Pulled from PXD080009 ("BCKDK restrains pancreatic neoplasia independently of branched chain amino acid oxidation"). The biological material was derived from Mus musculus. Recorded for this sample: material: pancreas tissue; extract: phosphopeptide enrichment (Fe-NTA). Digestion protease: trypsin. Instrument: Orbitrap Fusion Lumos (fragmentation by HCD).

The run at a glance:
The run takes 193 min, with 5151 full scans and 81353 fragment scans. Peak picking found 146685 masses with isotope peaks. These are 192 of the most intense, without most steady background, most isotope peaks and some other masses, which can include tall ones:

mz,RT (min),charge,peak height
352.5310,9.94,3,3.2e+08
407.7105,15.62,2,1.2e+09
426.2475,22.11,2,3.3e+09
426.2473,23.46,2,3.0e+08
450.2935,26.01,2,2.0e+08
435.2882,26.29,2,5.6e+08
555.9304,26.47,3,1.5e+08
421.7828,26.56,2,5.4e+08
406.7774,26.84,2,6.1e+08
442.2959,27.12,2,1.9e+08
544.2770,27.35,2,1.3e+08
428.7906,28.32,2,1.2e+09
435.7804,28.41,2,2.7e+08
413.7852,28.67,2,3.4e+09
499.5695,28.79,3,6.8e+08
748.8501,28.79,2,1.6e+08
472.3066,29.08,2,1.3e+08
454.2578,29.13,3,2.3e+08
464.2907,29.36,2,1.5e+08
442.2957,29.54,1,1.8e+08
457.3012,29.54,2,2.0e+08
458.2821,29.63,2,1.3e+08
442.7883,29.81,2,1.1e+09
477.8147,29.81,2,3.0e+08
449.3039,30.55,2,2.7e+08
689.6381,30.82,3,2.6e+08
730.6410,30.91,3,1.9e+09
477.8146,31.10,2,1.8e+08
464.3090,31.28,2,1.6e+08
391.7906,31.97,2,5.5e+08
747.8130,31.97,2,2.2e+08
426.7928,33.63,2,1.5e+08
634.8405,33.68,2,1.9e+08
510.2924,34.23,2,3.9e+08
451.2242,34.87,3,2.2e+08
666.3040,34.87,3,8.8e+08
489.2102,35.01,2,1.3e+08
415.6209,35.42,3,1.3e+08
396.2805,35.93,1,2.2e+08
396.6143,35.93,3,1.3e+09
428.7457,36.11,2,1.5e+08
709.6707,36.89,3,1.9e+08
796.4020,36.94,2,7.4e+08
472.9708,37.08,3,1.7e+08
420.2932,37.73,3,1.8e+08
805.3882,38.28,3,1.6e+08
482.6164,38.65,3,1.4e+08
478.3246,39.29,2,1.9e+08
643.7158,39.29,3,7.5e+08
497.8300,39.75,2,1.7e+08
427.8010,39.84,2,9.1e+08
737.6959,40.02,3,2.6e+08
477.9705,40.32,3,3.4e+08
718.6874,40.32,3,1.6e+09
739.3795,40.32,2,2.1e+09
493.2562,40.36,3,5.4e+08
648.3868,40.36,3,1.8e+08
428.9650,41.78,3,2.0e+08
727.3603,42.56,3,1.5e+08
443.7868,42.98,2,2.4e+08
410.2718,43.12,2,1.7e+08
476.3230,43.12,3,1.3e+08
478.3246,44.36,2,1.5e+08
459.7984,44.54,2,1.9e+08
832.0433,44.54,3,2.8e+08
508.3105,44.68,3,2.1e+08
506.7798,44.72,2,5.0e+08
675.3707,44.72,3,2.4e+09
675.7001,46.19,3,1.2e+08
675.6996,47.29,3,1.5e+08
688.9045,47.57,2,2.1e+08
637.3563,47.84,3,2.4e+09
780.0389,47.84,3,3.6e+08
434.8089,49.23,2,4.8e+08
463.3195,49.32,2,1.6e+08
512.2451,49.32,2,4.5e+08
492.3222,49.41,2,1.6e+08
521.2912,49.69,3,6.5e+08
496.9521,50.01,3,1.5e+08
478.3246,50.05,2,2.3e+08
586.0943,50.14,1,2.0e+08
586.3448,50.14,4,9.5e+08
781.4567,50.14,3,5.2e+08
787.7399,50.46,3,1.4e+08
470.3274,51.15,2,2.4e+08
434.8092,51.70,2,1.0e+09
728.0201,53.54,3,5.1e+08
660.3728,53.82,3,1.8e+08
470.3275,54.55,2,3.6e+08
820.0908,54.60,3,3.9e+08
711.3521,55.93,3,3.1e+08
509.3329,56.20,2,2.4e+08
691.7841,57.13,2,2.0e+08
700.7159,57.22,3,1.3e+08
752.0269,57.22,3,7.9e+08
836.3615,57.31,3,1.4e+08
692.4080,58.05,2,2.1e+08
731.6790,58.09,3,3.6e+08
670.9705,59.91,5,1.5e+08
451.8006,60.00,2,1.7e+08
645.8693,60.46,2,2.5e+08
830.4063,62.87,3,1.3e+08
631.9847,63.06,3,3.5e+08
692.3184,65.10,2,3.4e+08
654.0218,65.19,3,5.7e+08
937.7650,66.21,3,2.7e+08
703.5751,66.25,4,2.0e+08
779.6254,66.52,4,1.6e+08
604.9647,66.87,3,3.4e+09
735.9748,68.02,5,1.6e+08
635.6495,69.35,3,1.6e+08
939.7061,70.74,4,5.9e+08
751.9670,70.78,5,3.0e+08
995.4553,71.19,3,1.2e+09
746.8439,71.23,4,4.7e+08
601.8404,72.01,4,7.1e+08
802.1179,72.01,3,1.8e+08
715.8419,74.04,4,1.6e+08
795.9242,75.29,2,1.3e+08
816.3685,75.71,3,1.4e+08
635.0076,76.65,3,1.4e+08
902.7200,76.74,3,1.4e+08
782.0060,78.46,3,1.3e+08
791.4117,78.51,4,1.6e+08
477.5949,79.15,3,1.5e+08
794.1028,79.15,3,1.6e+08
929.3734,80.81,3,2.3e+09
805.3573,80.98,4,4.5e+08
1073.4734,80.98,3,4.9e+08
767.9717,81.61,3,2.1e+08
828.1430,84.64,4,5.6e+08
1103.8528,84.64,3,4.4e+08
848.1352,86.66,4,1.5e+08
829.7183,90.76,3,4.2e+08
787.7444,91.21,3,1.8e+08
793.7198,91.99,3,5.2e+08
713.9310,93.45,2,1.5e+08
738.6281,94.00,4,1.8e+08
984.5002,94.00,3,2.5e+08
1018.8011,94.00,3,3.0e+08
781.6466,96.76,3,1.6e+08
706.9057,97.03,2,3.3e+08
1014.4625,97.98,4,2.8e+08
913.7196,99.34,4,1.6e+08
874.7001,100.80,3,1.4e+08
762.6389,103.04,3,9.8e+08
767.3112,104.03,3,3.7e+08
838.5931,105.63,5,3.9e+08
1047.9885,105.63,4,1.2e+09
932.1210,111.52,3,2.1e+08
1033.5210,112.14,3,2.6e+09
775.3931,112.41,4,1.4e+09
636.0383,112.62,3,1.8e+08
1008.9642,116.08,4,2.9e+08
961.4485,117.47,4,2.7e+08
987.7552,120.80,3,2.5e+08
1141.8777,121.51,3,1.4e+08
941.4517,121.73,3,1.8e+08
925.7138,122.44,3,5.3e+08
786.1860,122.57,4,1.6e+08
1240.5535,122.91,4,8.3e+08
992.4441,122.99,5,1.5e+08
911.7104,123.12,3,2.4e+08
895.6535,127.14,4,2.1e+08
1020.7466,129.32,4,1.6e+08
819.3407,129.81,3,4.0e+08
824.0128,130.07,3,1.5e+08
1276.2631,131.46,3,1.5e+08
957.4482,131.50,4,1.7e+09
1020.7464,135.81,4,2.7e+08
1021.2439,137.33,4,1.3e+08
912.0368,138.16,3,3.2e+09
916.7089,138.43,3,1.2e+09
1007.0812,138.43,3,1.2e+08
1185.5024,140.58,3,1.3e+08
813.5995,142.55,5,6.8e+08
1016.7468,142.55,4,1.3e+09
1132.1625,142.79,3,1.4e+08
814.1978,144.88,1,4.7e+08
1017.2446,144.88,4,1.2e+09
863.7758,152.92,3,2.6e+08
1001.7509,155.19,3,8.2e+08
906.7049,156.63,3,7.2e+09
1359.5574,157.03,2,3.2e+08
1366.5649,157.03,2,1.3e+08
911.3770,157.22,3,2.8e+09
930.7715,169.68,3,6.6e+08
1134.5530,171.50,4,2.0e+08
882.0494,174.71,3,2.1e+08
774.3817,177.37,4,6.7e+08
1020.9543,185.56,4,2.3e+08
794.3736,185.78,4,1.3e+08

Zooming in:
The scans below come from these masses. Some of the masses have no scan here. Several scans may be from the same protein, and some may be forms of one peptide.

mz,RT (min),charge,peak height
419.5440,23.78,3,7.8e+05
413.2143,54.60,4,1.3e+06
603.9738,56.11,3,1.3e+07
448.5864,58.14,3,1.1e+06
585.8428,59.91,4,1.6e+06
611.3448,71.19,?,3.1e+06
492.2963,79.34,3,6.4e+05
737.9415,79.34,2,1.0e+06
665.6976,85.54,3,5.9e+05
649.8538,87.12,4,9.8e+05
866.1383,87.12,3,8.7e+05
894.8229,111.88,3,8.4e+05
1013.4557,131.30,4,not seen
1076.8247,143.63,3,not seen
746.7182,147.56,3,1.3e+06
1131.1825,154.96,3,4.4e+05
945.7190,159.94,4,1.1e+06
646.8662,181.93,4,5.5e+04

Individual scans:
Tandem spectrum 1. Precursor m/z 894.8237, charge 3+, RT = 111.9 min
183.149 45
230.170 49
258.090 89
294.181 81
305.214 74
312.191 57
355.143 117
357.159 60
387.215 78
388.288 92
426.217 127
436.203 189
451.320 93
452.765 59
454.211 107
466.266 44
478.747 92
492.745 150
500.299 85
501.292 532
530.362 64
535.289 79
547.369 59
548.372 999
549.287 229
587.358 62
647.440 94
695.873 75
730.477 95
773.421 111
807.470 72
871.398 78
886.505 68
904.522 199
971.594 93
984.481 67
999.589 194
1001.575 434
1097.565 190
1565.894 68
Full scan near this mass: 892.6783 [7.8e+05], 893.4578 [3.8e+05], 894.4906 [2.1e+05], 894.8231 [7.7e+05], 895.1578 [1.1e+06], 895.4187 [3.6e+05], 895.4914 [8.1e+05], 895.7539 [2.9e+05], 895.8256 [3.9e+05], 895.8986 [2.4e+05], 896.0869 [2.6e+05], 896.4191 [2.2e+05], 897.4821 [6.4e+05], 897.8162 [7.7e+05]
Proposed peptide: [+304.2071]-RGS[+79.9663]ADIIPLTATTPPC[+57.0215]VPK[+304.2071] 99%
Protein: SH3 and PX domain-containing protein 2A (Sh3pxd2a, O89032)
Assigned peaks: 258.090 PC[+57.0215] internal, 294.181 b3-H3PO4++, 305.214 intact tag, 312.191 PLT internal, 355.143 PPC[+57.0215] internal, 357.159 PC[+57.0215]V internal, 387.215 b5-H3PO4++, 436.203 b5++, 451.320 y1, 452.765 y5++, 454.211 PPC[+57.0215]V internal, 492.745 b6++, 500.299 b7-H3PO4++, 501.292 y6++, 530.362 y2-H2O, 548.372 y2, 549.287 b7++, 587.358 b3-H3PO4, 647.440 y3, 695.873 b10-H2O++, 773.421 b5-H3PO4, 807.470 y4, 871.398 b5, 886.505 b6-H3PO4, 904.522 y5, 984.481 b6, 999.589 b7-H3PO4, 1001.575 y6, 1097.565 b7

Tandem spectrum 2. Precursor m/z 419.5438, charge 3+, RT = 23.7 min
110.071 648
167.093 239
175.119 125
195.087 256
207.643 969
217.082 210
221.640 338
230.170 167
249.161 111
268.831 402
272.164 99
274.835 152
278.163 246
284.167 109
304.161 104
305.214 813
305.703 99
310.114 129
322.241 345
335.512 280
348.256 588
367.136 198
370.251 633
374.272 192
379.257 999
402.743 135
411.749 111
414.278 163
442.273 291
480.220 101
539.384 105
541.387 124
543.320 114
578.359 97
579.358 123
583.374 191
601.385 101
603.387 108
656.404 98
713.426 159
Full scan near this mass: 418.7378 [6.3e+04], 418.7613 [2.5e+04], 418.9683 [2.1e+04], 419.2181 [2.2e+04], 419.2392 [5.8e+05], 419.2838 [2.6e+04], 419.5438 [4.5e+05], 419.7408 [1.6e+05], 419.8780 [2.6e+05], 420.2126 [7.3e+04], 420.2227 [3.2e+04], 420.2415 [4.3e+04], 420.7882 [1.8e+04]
Proposed peptide: [+304.2071]-HTLGHGDES 95%
Protein: Ferritin heavy chain (Fth1, P09528)
Assigned peaks: 110.071 immonium H, 217.082 y2-H2O, 221.640 b1++, 272.164 b2++, 305.214 intact tag, 310.114 HGD internal, 367.136 GHGD internal, 414.278 a1, 442.273 b1, 543.320 b2, 656.404 b3, 713.426 b4

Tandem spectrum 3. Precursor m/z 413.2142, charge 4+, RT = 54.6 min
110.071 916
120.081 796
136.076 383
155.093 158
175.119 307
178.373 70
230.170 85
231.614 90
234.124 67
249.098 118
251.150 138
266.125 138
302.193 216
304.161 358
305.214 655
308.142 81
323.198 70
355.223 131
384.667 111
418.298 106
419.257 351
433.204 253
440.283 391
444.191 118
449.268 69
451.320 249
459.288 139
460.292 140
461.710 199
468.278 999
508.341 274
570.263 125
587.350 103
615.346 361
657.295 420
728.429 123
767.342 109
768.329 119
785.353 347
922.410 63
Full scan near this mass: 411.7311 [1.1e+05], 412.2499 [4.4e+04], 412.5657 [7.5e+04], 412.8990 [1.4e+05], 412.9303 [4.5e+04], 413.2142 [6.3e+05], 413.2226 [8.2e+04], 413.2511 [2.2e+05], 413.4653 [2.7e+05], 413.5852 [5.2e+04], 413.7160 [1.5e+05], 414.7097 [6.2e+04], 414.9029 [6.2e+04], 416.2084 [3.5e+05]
Proposed peptide: [+304.2071]-YFLHQSHEER 99%
Protein: Ferritin heavy chain (Fth1, P09528)
Assigned peaks: 110.071 immonium H, 120.081 immonium F, 136.076 immonium Y, 175.119 y1, 251.150 LH internal, 266.125 HQ internal, 304.161 y2, 305.214 intact tag, 308.142 y7+++, 384.667 y6-NH3++, 433.204 y3, 440.283 a1, 461.710 y7++, 468.278 b1, 570.263 y4, 587.350 a2, 615.346 b2, 657.295 y5, 728.429 b3, 767.342 y6-H2O, 768.329 y6-NH3, 785.353 y6, 922.410 y7

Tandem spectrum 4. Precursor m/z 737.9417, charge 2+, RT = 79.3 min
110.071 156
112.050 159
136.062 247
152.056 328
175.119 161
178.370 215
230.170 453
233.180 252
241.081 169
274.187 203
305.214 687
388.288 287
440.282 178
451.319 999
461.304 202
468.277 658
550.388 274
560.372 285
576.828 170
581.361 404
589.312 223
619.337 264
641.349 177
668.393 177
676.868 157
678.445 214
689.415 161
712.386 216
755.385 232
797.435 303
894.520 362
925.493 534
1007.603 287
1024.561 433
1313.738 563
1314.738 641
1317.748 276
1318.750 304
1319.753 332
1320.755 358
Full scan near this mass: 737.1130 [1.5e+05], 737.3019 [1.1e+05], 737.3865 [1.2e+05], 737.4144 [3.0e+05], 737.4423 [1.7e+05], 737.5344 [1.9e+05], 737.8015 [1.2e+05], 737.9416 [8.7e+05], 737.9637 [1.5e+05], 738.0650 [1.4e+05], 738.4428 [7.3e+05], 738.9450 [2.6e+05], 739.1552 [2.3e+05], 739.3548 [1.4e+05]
Proposed peptide: [+304.2071]-YLSEQVK[+304.2071] 99%
Protein: Ferritin heavy chain (Fth1, P09528)
Assigned peaks: 305.214 intact tag, 440.282 a1, 451.319 y1, 468.277 b1, 550.388 y2, 581.361 b2, 668.393 b3, 678.445 y3, 797.435 b4, 894.520 y5, 925.493 b5, 1007.603 y6, 1024.561 b6

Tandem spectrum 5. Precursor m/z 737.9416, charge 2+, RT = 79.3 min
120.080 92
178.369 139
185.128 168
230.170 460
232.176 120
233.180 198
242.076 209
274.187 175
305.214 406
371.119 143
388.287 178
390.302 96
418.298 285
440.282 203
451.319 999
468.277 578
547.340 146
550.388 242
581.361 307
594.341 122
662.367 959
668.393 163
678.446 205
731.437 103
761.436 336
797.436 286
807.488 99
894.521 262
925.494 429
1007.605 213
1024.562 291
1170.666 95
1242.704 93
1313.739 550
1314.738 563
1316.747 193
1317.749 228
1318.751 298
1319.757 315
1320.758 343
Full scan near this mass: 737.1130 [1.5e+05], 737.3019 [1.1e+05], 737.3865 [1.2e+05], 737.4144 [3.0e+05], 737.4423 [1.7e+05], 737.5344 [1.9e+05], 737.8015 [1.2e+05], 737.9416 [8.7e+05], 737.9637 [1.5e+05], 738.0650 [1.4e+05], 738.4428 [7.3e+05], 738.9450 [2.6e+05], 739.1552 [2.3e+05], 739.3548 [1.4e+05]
Same precursor as scan 4 and at about the same time. Recurring here: that scan's b4, b5, b6, y1, y2, y3, y5 and y6.
Proposed peptide: [+304.2071]-YLSEQVK[+304.2071] 99%
Protein: Ferritin heavy chain (Fth1, P09528)
Assigned peaks: 305.214 intact tag, 440.282 a1, 451.319 y1, 468.277 b1, 550.388 y2, 581.361 b2, 668.393 b3, 678.446 y3, 797.436 b4, 807.488 y4, 894.521 y5, 925.494 b5, 1007.605 y6, 1024.562 b6

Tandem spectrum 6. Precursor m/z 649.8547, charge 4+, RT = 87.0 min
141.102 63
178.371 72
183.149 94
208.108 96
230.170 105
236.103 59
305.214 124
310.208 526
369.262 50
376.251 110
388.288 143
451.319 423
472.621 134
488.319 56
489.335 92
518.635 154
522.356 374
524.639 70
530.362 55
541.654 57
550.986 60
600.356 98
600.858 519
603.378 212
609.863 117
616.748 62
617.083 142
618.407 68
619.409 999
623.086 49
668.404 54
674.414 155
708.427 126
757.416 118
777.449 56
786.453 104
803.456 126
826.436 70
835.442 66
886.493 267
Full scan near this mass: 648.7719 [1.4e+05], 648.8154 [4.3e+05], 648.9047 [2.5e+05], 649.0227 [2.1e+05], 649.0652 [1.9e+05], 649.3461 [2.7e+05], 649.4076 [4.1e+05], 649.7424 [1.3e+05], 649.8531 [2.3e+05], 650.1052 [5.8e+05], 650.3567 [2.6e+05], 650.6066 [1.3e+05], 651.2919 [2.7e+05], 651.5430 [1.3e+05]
Proposed peptide: [+304.2071]-ALNAET[+79.9663]PK[+304.2071]SS[+79.9663]PLPAK[+304.2071] 85%; or [+304.2071]-ALNAET[+79.9663]PK[+304.2071]S[+79.9663]SPLPAK[+304.2071] 15%
Same sequence; the site is what is uncertain.
Protein: 7SK snRNA methylphosphate capping enzyme (Mepce, Q8K3A9)
Assigned peaks under the best match: 305.214 intact tag, 310.208 y3++, 376.251 b1, 451.319 y1, 489.335 b2, 522.356 y2, 530.362 PK[+304.2071] internal, 603.378 b3, 619.409 y3, 674.414 b4, 708.427 b8-H3PO4++, 757.416 b8++, 803.456 b5, 835.442 b10-H3PO4++, 886.493 b6-H3PO4

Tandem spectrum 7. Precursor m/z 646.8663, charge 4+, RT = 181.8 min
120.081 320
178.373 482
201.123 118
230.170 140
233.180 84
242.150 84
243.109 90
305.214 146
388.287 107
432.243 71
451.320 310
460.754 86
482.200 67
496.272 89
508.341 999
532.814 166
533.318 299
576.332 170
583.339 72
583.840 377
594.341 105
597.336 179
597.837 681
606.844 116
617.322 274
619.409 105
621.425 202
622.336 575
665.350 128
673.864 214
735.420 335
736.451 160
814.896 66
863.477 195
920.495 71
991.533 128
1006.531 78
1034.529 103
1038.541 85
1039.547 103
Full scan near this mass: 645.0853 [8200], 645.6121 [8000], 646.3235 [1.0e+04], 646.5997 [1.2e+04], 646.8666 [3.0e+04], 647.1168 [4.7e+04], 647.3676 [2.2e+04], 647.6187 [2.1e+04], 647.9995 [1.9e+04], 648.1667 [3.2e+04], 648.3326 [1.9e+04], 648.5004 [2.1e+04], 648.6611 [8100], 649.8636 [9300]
Proposed peptide: [+304.2071]-TSEIQGANQLLELFDLGK[+304.2071] 99%
Protein: Magnesium-dependent phosphatase 1 (Mdp1, Q9D967)
Assigned peaks: 120.081 immonium F, 242.150 IQ internal, 243.109 NQ internal, 305.214 intact tag, 451.320 y1, 508.341 y2, 594.341 a3, 621.425 y3, 622.336 b3, 735.420 b4, 736.451 y4, 863.477 b5, 920.495 b6, 991.533 b7

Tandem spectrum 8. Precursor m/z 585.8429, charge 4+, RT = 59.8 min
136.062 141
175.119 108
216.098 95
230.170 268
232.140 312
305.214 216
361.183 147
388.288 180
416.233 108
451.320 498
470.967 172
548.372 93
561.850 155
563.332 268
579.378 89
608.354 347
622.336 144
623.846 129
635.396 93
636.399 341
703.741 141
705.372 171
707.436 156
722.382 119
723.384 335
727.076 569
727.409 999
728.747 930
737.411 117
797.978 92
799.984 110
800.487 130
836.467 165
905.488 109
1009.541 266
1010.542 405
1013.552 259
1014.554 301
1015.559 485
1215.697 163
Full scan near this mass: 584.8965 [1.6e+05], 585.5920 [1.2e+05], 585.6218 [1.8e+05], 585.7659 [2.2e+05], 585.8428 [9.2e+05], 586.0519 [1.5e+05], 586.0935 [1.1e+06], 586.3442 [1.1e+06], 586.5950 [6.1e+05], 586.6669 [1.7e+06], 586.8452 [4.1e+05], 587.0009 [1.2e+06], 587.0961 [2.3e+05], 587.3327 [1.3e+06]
Proposed peptide: [+304.2071]-MK[+304.2071]QEPVK[+304.2071]PEEGR 90%
Protein: Transforming protein RhoA (Rhoa, Q9QUI0)
Assigned peaks: 175.119 y1, 232.140 y2, 305.214 intact tag, 361.183 y3, 563.332 b4++, 608.354 y8++, 703.741 b10+++, 1215.697 y8
Likely also present: [+304.2071]-TSETLSQAGQK[+304.2071], 3+, precursor 586.67. Ions: 451.320 y1, 579.378 y2, 622.336 b3, 636.399 y3, 707.436 y4, 723.384 b4, 836.467 b5

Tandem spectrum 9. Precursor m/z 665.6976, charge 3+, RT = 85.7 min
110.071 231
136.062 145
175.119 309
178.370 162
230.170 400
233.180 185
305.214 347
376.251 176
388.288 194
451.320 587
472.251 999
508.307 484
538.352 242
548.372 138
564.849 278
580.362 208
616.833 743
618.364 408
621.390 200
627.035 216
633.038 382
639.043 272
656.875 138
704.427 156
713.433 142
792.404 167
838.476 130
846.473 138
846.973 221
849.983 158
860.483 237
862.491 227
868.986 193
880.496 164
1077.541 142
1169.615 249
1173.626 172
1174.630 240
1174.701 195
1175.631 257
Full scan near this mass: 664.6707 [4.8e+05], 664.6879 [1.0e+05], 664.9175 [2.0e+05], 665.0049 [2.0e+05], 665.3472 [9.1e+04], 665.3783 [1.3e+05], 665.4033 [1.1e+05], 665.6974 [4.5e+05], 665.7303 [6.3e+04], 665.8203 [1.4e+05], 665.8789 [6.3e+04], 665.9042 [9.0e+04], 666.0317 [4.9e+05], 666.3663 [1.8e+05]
Proposed peptide: [+304.2071]-K[+304.2071]YDIITT[+79.9663]PAER 80%; or [+304.2071]-K[+304.2071]YDIIT[+79.9663]TPAER 20%
Same sequence; the site is what is uncertain.
Protein: Membrane protein FAM174B (Fam174b, Q8K064)
Assigned peaks under the best match: 175.119 y1, 305.214 intact tag, 472.251 y4, 508.307 b3++, 564.849 b4++, 621.390 b5++, 633.038 precursor-H3PO4+++, 713.433 b7-H3PO4++, 846.473 b9++, 846.973 b9++ isotope

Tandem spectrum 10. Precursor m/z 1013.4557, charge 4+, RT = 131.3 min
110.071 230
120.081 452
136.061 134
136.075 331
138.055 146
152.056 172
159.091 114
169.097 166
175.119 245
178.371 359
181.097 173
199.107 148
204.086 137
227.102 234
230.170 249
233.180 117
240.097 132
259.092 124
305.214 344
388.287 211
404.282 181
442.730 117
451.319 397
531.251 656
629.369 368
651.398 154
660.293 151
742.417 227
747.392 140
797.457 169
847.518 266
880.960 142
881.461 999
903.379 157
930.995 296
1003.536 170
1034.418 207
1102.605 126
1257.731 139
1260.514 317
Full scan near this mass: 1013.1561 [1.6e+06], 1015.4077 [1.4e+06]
Proposed peptide: [+304.2071]-VK[+304.2071]YEEPEYDVPAFGFDS[+79.9663]EPEMNEEPSGDR 90%
Protein: SH3 and PX domain-containing protein 2A (Sh3pxd2a, O89032)
Assigned peaks: 120.081 immonium F, 136.075 immonium Y, 169.097 PA internal, 175.119 y1, 199.107 EP-CO internal, 227.102 EP internal, 259.092 EE internal, 305.214 intact tag, 404.282 b1, 531.251 y5, 629.369 b5++, 660.293 y6, 742.417 b7++, 881.461 b9++, 903.379 y8, 930.995 b10++, 1034.418 y9, 1257.731 b5, 1260.514 y11

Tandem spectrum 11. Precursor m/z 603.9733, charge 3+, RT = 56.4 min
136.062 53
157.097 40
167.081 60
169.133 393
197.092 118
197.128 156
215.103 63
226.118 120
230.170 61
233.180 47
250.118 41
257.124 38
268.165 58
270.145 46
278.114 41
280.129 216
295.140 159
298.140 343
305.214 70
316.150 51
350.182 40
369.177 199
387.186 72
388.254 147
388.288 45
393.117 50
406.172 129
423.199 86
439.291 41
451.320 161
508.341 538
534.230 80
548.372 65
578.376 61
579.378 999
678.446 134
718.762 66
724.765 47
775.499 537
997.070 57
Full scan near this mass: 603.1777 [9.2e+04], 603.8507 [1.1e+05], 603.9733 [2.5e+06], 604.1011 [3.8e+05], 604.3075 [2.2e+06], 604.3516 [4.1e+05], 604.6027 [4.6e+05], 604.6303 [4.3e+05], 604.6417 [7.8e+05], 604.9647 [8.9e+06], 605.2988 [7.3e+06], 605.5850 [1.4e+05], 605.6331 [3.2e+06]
Proposed peptide: [+42.0106]-ATTAQQS[+79.9663]PQPVAGK[+304.2071] 99%
Protein: THUMP domain-containing protein 1 (Thumpd1, Q99J36)
Assigned peaks: 169.133 PV-CO internal, 197.092 b2-H2O, 197.128 PV internal, 215.103 b2, 226.118 PQ internal, 257.124 QQ internal, 268.165 PVA internal, 298.140 b3-H2O, 305.214 intact tag, 316.150 b3, 369.177 b4-H2O, 387.186 b4, 388.254 y5++, 393.117 QS[+79.9663]P internal, 451.320 y1, 508.341 y2, 579.378 y3, 678.446 y4, 775.499 y5

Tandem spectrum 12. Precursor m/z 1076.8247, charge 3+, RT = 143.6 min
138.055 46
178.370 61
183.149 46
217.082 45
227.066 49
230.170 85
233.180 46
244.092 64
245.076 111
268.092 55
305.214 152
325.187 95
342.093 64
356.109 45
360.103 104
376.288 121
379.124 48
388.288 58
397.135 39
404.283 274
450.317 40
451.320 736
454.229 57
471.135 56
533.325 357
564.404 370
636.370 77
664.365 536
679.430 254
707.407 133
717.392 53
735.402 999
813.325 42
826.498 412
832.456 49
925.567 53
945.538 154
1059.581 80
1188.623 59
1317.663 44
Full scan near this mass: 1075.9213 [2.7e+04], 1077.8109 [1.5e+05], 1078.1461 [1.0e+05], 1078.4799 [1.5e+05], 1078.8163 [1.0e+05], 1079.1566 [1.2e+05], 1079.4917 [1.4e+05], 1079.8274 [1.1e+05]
Proposed peptide: [+304.2071]-VEMAPLNEEDDEDEDS[+79.9663]TVFDIK[+304.2071] 80%; or [+304.2071]-VEMAPLNEEDDEDEDST[+79.9663]VFDIK[+304.2071] 20%
Same sequence; the site is what is uncertain.
Protein: Membrane protein FAM174B (Fam174b, Q8K064)
Assigned peaks under the best match: 217.082 ED-CO internal, 227.066 ED-H2O internal, 244.092 NE internal, 245.076 ED internal, 305.214 intact tag, 325.187 PLN internal, 342.093 EDD-H2O internal, 360.103 EDD internal, 376.288 a1, 404.283 b1, 451.320 y1, 454.229 PLNE internal, 533.325 b2, 564.404 y2, 636.370 a3, 664.365 b3, 679.430 y3, 707.407 a4, 717.392 b4-H2O, 735.402 b4, 826.498 y4, 832.456 b5, 925.567 y5, 945.538 b6, 1059.581 b7, 1188.623 b8, 1317.663 b9

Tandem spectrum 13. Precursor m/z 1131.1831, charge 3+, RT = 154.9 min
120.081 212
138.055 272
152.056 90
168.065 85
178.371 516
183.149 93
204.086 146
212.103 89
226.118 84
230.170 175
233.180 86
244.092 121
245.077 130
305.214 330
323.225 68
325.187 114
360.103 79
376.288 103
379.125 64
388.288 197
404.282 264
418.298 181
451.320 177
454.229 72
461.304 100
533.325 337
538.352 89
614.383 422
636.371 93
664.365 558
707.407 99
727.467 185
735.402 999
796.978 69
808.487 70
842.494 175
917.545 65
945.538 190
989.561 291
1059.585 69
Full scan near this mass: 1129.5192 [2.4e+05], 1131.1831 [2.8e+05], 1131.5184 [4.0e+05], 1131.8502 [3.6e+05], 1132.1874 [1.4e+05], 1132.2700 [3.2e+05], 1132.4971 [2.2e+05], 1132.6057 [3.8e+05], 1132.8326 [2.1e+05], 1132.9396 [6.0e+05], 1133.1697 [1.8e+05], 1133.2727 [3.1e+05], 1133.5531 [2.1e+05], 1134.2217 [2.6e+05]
Proposed peptide: [+304.2071]-VEMAPLNEEDDEDEDS[+79.9663]TVFDIK[+304.2071]Y 70%; or [+304.2071]-VEMAPLNEEDDEDEDST[+79.9663]VFDIK[+304.2071]Y 20%
Same sequence; the site is what is uncertain.
Protein: Membrane protein FAM174B (Fam174b, Q8K064)
Assigned peaks under the best match: 120.081 immonium F, 244.092 NE internal, 245.077 ED internal, 305.214 intact tag, 325.187 PLN internal, 360.103 EDD internal, 376.288 a1, 404.282 b1, 454.229 PLNE internal, 533.325 b2, 614.383 y2, 636.371 a3, 664.365 b3, 707.407 a4, 727.467 y3, 735.402 b4, 808.487 FDIK[+304.2071] internal, 842.494 y4, 917.545 a6, 945.538 b6, 989.561 y5, 1059.585 b7

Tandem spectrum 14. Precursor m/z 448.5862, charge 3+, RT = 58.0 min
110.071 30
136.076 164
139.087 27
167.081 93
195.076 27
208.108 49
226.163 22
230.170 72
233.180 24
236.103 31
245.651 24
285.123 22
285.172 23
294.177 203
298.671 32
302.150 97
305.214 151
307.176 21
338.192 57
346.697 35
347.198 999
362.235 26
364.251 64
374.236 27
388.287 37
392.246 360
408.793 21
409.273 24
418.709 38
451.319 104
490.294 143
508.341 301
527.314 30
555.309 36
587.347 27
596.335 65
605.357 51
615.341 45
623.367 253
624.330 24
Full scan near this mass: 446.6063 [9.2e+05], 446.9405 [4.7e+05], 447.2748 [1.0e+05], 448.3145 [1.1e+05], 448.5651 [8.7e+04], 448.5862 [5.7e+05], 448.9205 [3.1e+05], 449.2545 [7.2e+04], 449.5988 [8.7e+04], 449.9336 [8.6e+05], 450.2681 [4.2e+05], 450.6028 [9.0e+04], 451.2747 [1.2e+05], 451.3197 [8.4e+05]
Proposed peptide: [+304.2071]-SPEMSGK[+304.2071] 85%
Protein: Dehydrogenase/reductase SDR family member 1 (Dhrs1, Q99L04)
Assigned peaks: 226.163 y1++, 305.214 intact tag, 364.251 a1, 392.246 b1, 451.319 y1, 508.341 y2

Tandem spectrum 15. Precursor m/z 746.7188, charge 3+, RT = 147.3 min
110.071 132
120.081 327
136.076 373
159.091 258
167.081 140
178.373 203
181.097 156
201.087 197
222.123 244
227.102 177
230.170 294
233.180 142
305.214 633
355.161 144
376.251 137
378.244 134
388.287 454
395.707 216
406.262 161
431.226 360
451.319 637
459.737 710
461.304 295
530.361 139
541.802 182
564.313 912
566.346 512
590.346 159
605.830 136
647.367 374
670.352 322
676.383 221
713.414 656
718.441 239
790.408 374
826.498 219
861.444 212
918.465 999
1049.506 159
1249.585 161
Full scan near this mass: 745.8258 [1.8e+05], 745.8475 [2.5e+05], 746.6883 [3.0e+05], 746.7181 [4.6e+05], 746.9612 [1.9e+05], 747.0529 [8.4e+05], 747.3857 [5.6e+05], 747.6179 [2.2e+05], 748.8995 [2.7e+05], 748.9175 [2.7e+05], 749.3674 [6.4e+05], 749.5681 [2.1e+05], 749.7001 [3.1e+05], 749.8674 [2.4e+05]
Proposed peptide: [+304.2071]-MGAPEAGMAEYLFDK[+304.2071] 99%
Protein: Ferritin heavy chain (Fth1, P09528)
Assigned peaks: 120.081 immonium F, 136.076 immonium Y, 201.087 EA internal, 227.102 PE internal, 305.214 intact tag, 355.161 GAPE internal, 451.319 y1, 564.313 b3, 566.346 y2, 713.414 y3, 790.408 b5, 826.498 y4, 861.444 b6, 918.465 b7, 1049.506 b8, 1249.585 b10

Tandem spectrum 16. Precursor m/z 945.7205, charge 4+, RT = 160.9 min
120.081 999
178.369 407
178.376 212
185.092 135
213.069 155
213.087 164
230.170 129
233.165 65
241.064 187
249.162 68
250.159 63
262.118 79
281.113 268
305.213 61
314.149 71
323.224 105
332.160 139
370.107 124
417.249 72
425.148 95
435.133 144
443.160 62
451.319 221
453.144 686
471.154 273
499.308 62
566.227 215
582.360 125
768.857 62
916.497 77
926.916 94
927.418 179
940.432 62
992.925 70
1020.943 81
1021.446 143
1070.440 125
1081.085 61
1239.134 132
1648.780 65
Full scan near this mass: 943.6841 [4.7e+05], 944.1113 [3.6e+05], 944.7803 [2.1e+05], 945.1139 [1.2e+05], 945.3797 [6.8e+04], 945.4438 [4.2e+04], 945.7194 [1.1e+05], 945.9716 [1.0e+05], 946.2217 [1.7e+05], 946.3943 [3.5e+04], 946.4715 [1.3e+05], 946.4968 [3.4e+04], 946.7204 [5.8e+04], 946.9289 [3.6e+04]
Proposed peptide: no confident match

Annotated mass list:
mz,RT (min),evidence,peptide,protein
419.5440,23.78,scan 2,[+304.2071]-HTLGHGDES,Fth1
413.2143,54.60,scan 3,[+304.2071]-YFLHQSHEER,Fth1
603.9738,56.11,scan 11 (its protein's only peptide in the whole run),[+42.0106]-ATTAQQS[+79.9663]PQPVAGK[+304.2071],Thumpd1 (rests on one peptide)
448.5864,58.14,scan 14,[+304.2071]-SPEMSGK[+304.2071],Dhrs1
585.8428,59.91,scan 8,[+304.2071]-MK[+304.2071]QEPVK[+304.2071]PEEGR,Rhoa
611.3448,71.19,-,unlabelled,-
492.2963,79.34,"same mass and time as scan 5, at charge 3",[+304.2071]-YLSEQVK[+304.2071],Fth1
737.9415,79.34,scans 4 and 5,[+304.2071]-YLSEQVK[+304.2071],Fth1
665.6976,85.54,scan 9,[+304.2071]-K[+304.2071]YDIITT[+79.9663]PAER (site uncertain),Fam174b
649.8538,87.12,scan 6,[+304.2071]-ALNAET[+79.9663]PK[+304.2071]SS[+79.9663]PLPAK[+304.2071] (site uncertain),Mepce
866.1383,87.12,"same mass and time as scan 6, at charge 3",[+304.2071]-ALNAET[+79.9663]PK[+304.2071]SS[+79.9663]PLPAK[+304.2071] (site uncertain),Mepce
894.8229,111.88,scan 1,[+304.2071]-RGS[+79.9663]ADIIPLTATTPPC[+57.0215]VPK[+304.2071],Sh3pxd2a
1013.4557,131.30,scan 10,[+304.2071]-VK[+304.2071]YEEPEYDVPAFGFDS[+79.9663]EPEMNEEPSGDR,Sh3pxd2a
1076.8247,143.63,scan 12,[+304.2071]-VEMAPLNEEDDEDEDS[+79.9663]TVFDIK[+304.2071] (site uncertain),Fam174b
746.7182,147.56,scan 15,[+304.2071]-MGAPEAGMAEYLFDK[+304.2071],Fth1
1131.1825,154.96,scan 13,[+304.2071]-VEMAPLNEEDDEDEDS[+79.9663]TVFDIK[+304.2071]Y (site uncertain),Fam174b
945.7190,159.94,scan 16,unlabelled,-
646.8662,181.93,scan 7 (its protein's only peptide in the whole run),[+304.2071]-TSEIQGANQLLELFDLGK[+304.2071],Mdp1 (rests on one peptide)

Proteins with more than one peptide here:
- Scans 1 and 10: 2 peptides of SH3 and PX domain-containing protein 2A (Sh3pxd2a, O89032). These scans cover residues 550-578 and 810-828 of its 1124 residues.
- Scans 2, 3, 4, 5 and 15: 4 peptides of Ferritin heavy chain (Fth1, P09528). These scans cover residues 55-64, 138-144 and 159-182 of its 182 residues.
- Scans 9, 12 and 13: 3 peptides of Membrane protein FAM174B (Fam174b, Q8K064). These scans cover residues 119-152 of its 153 residues.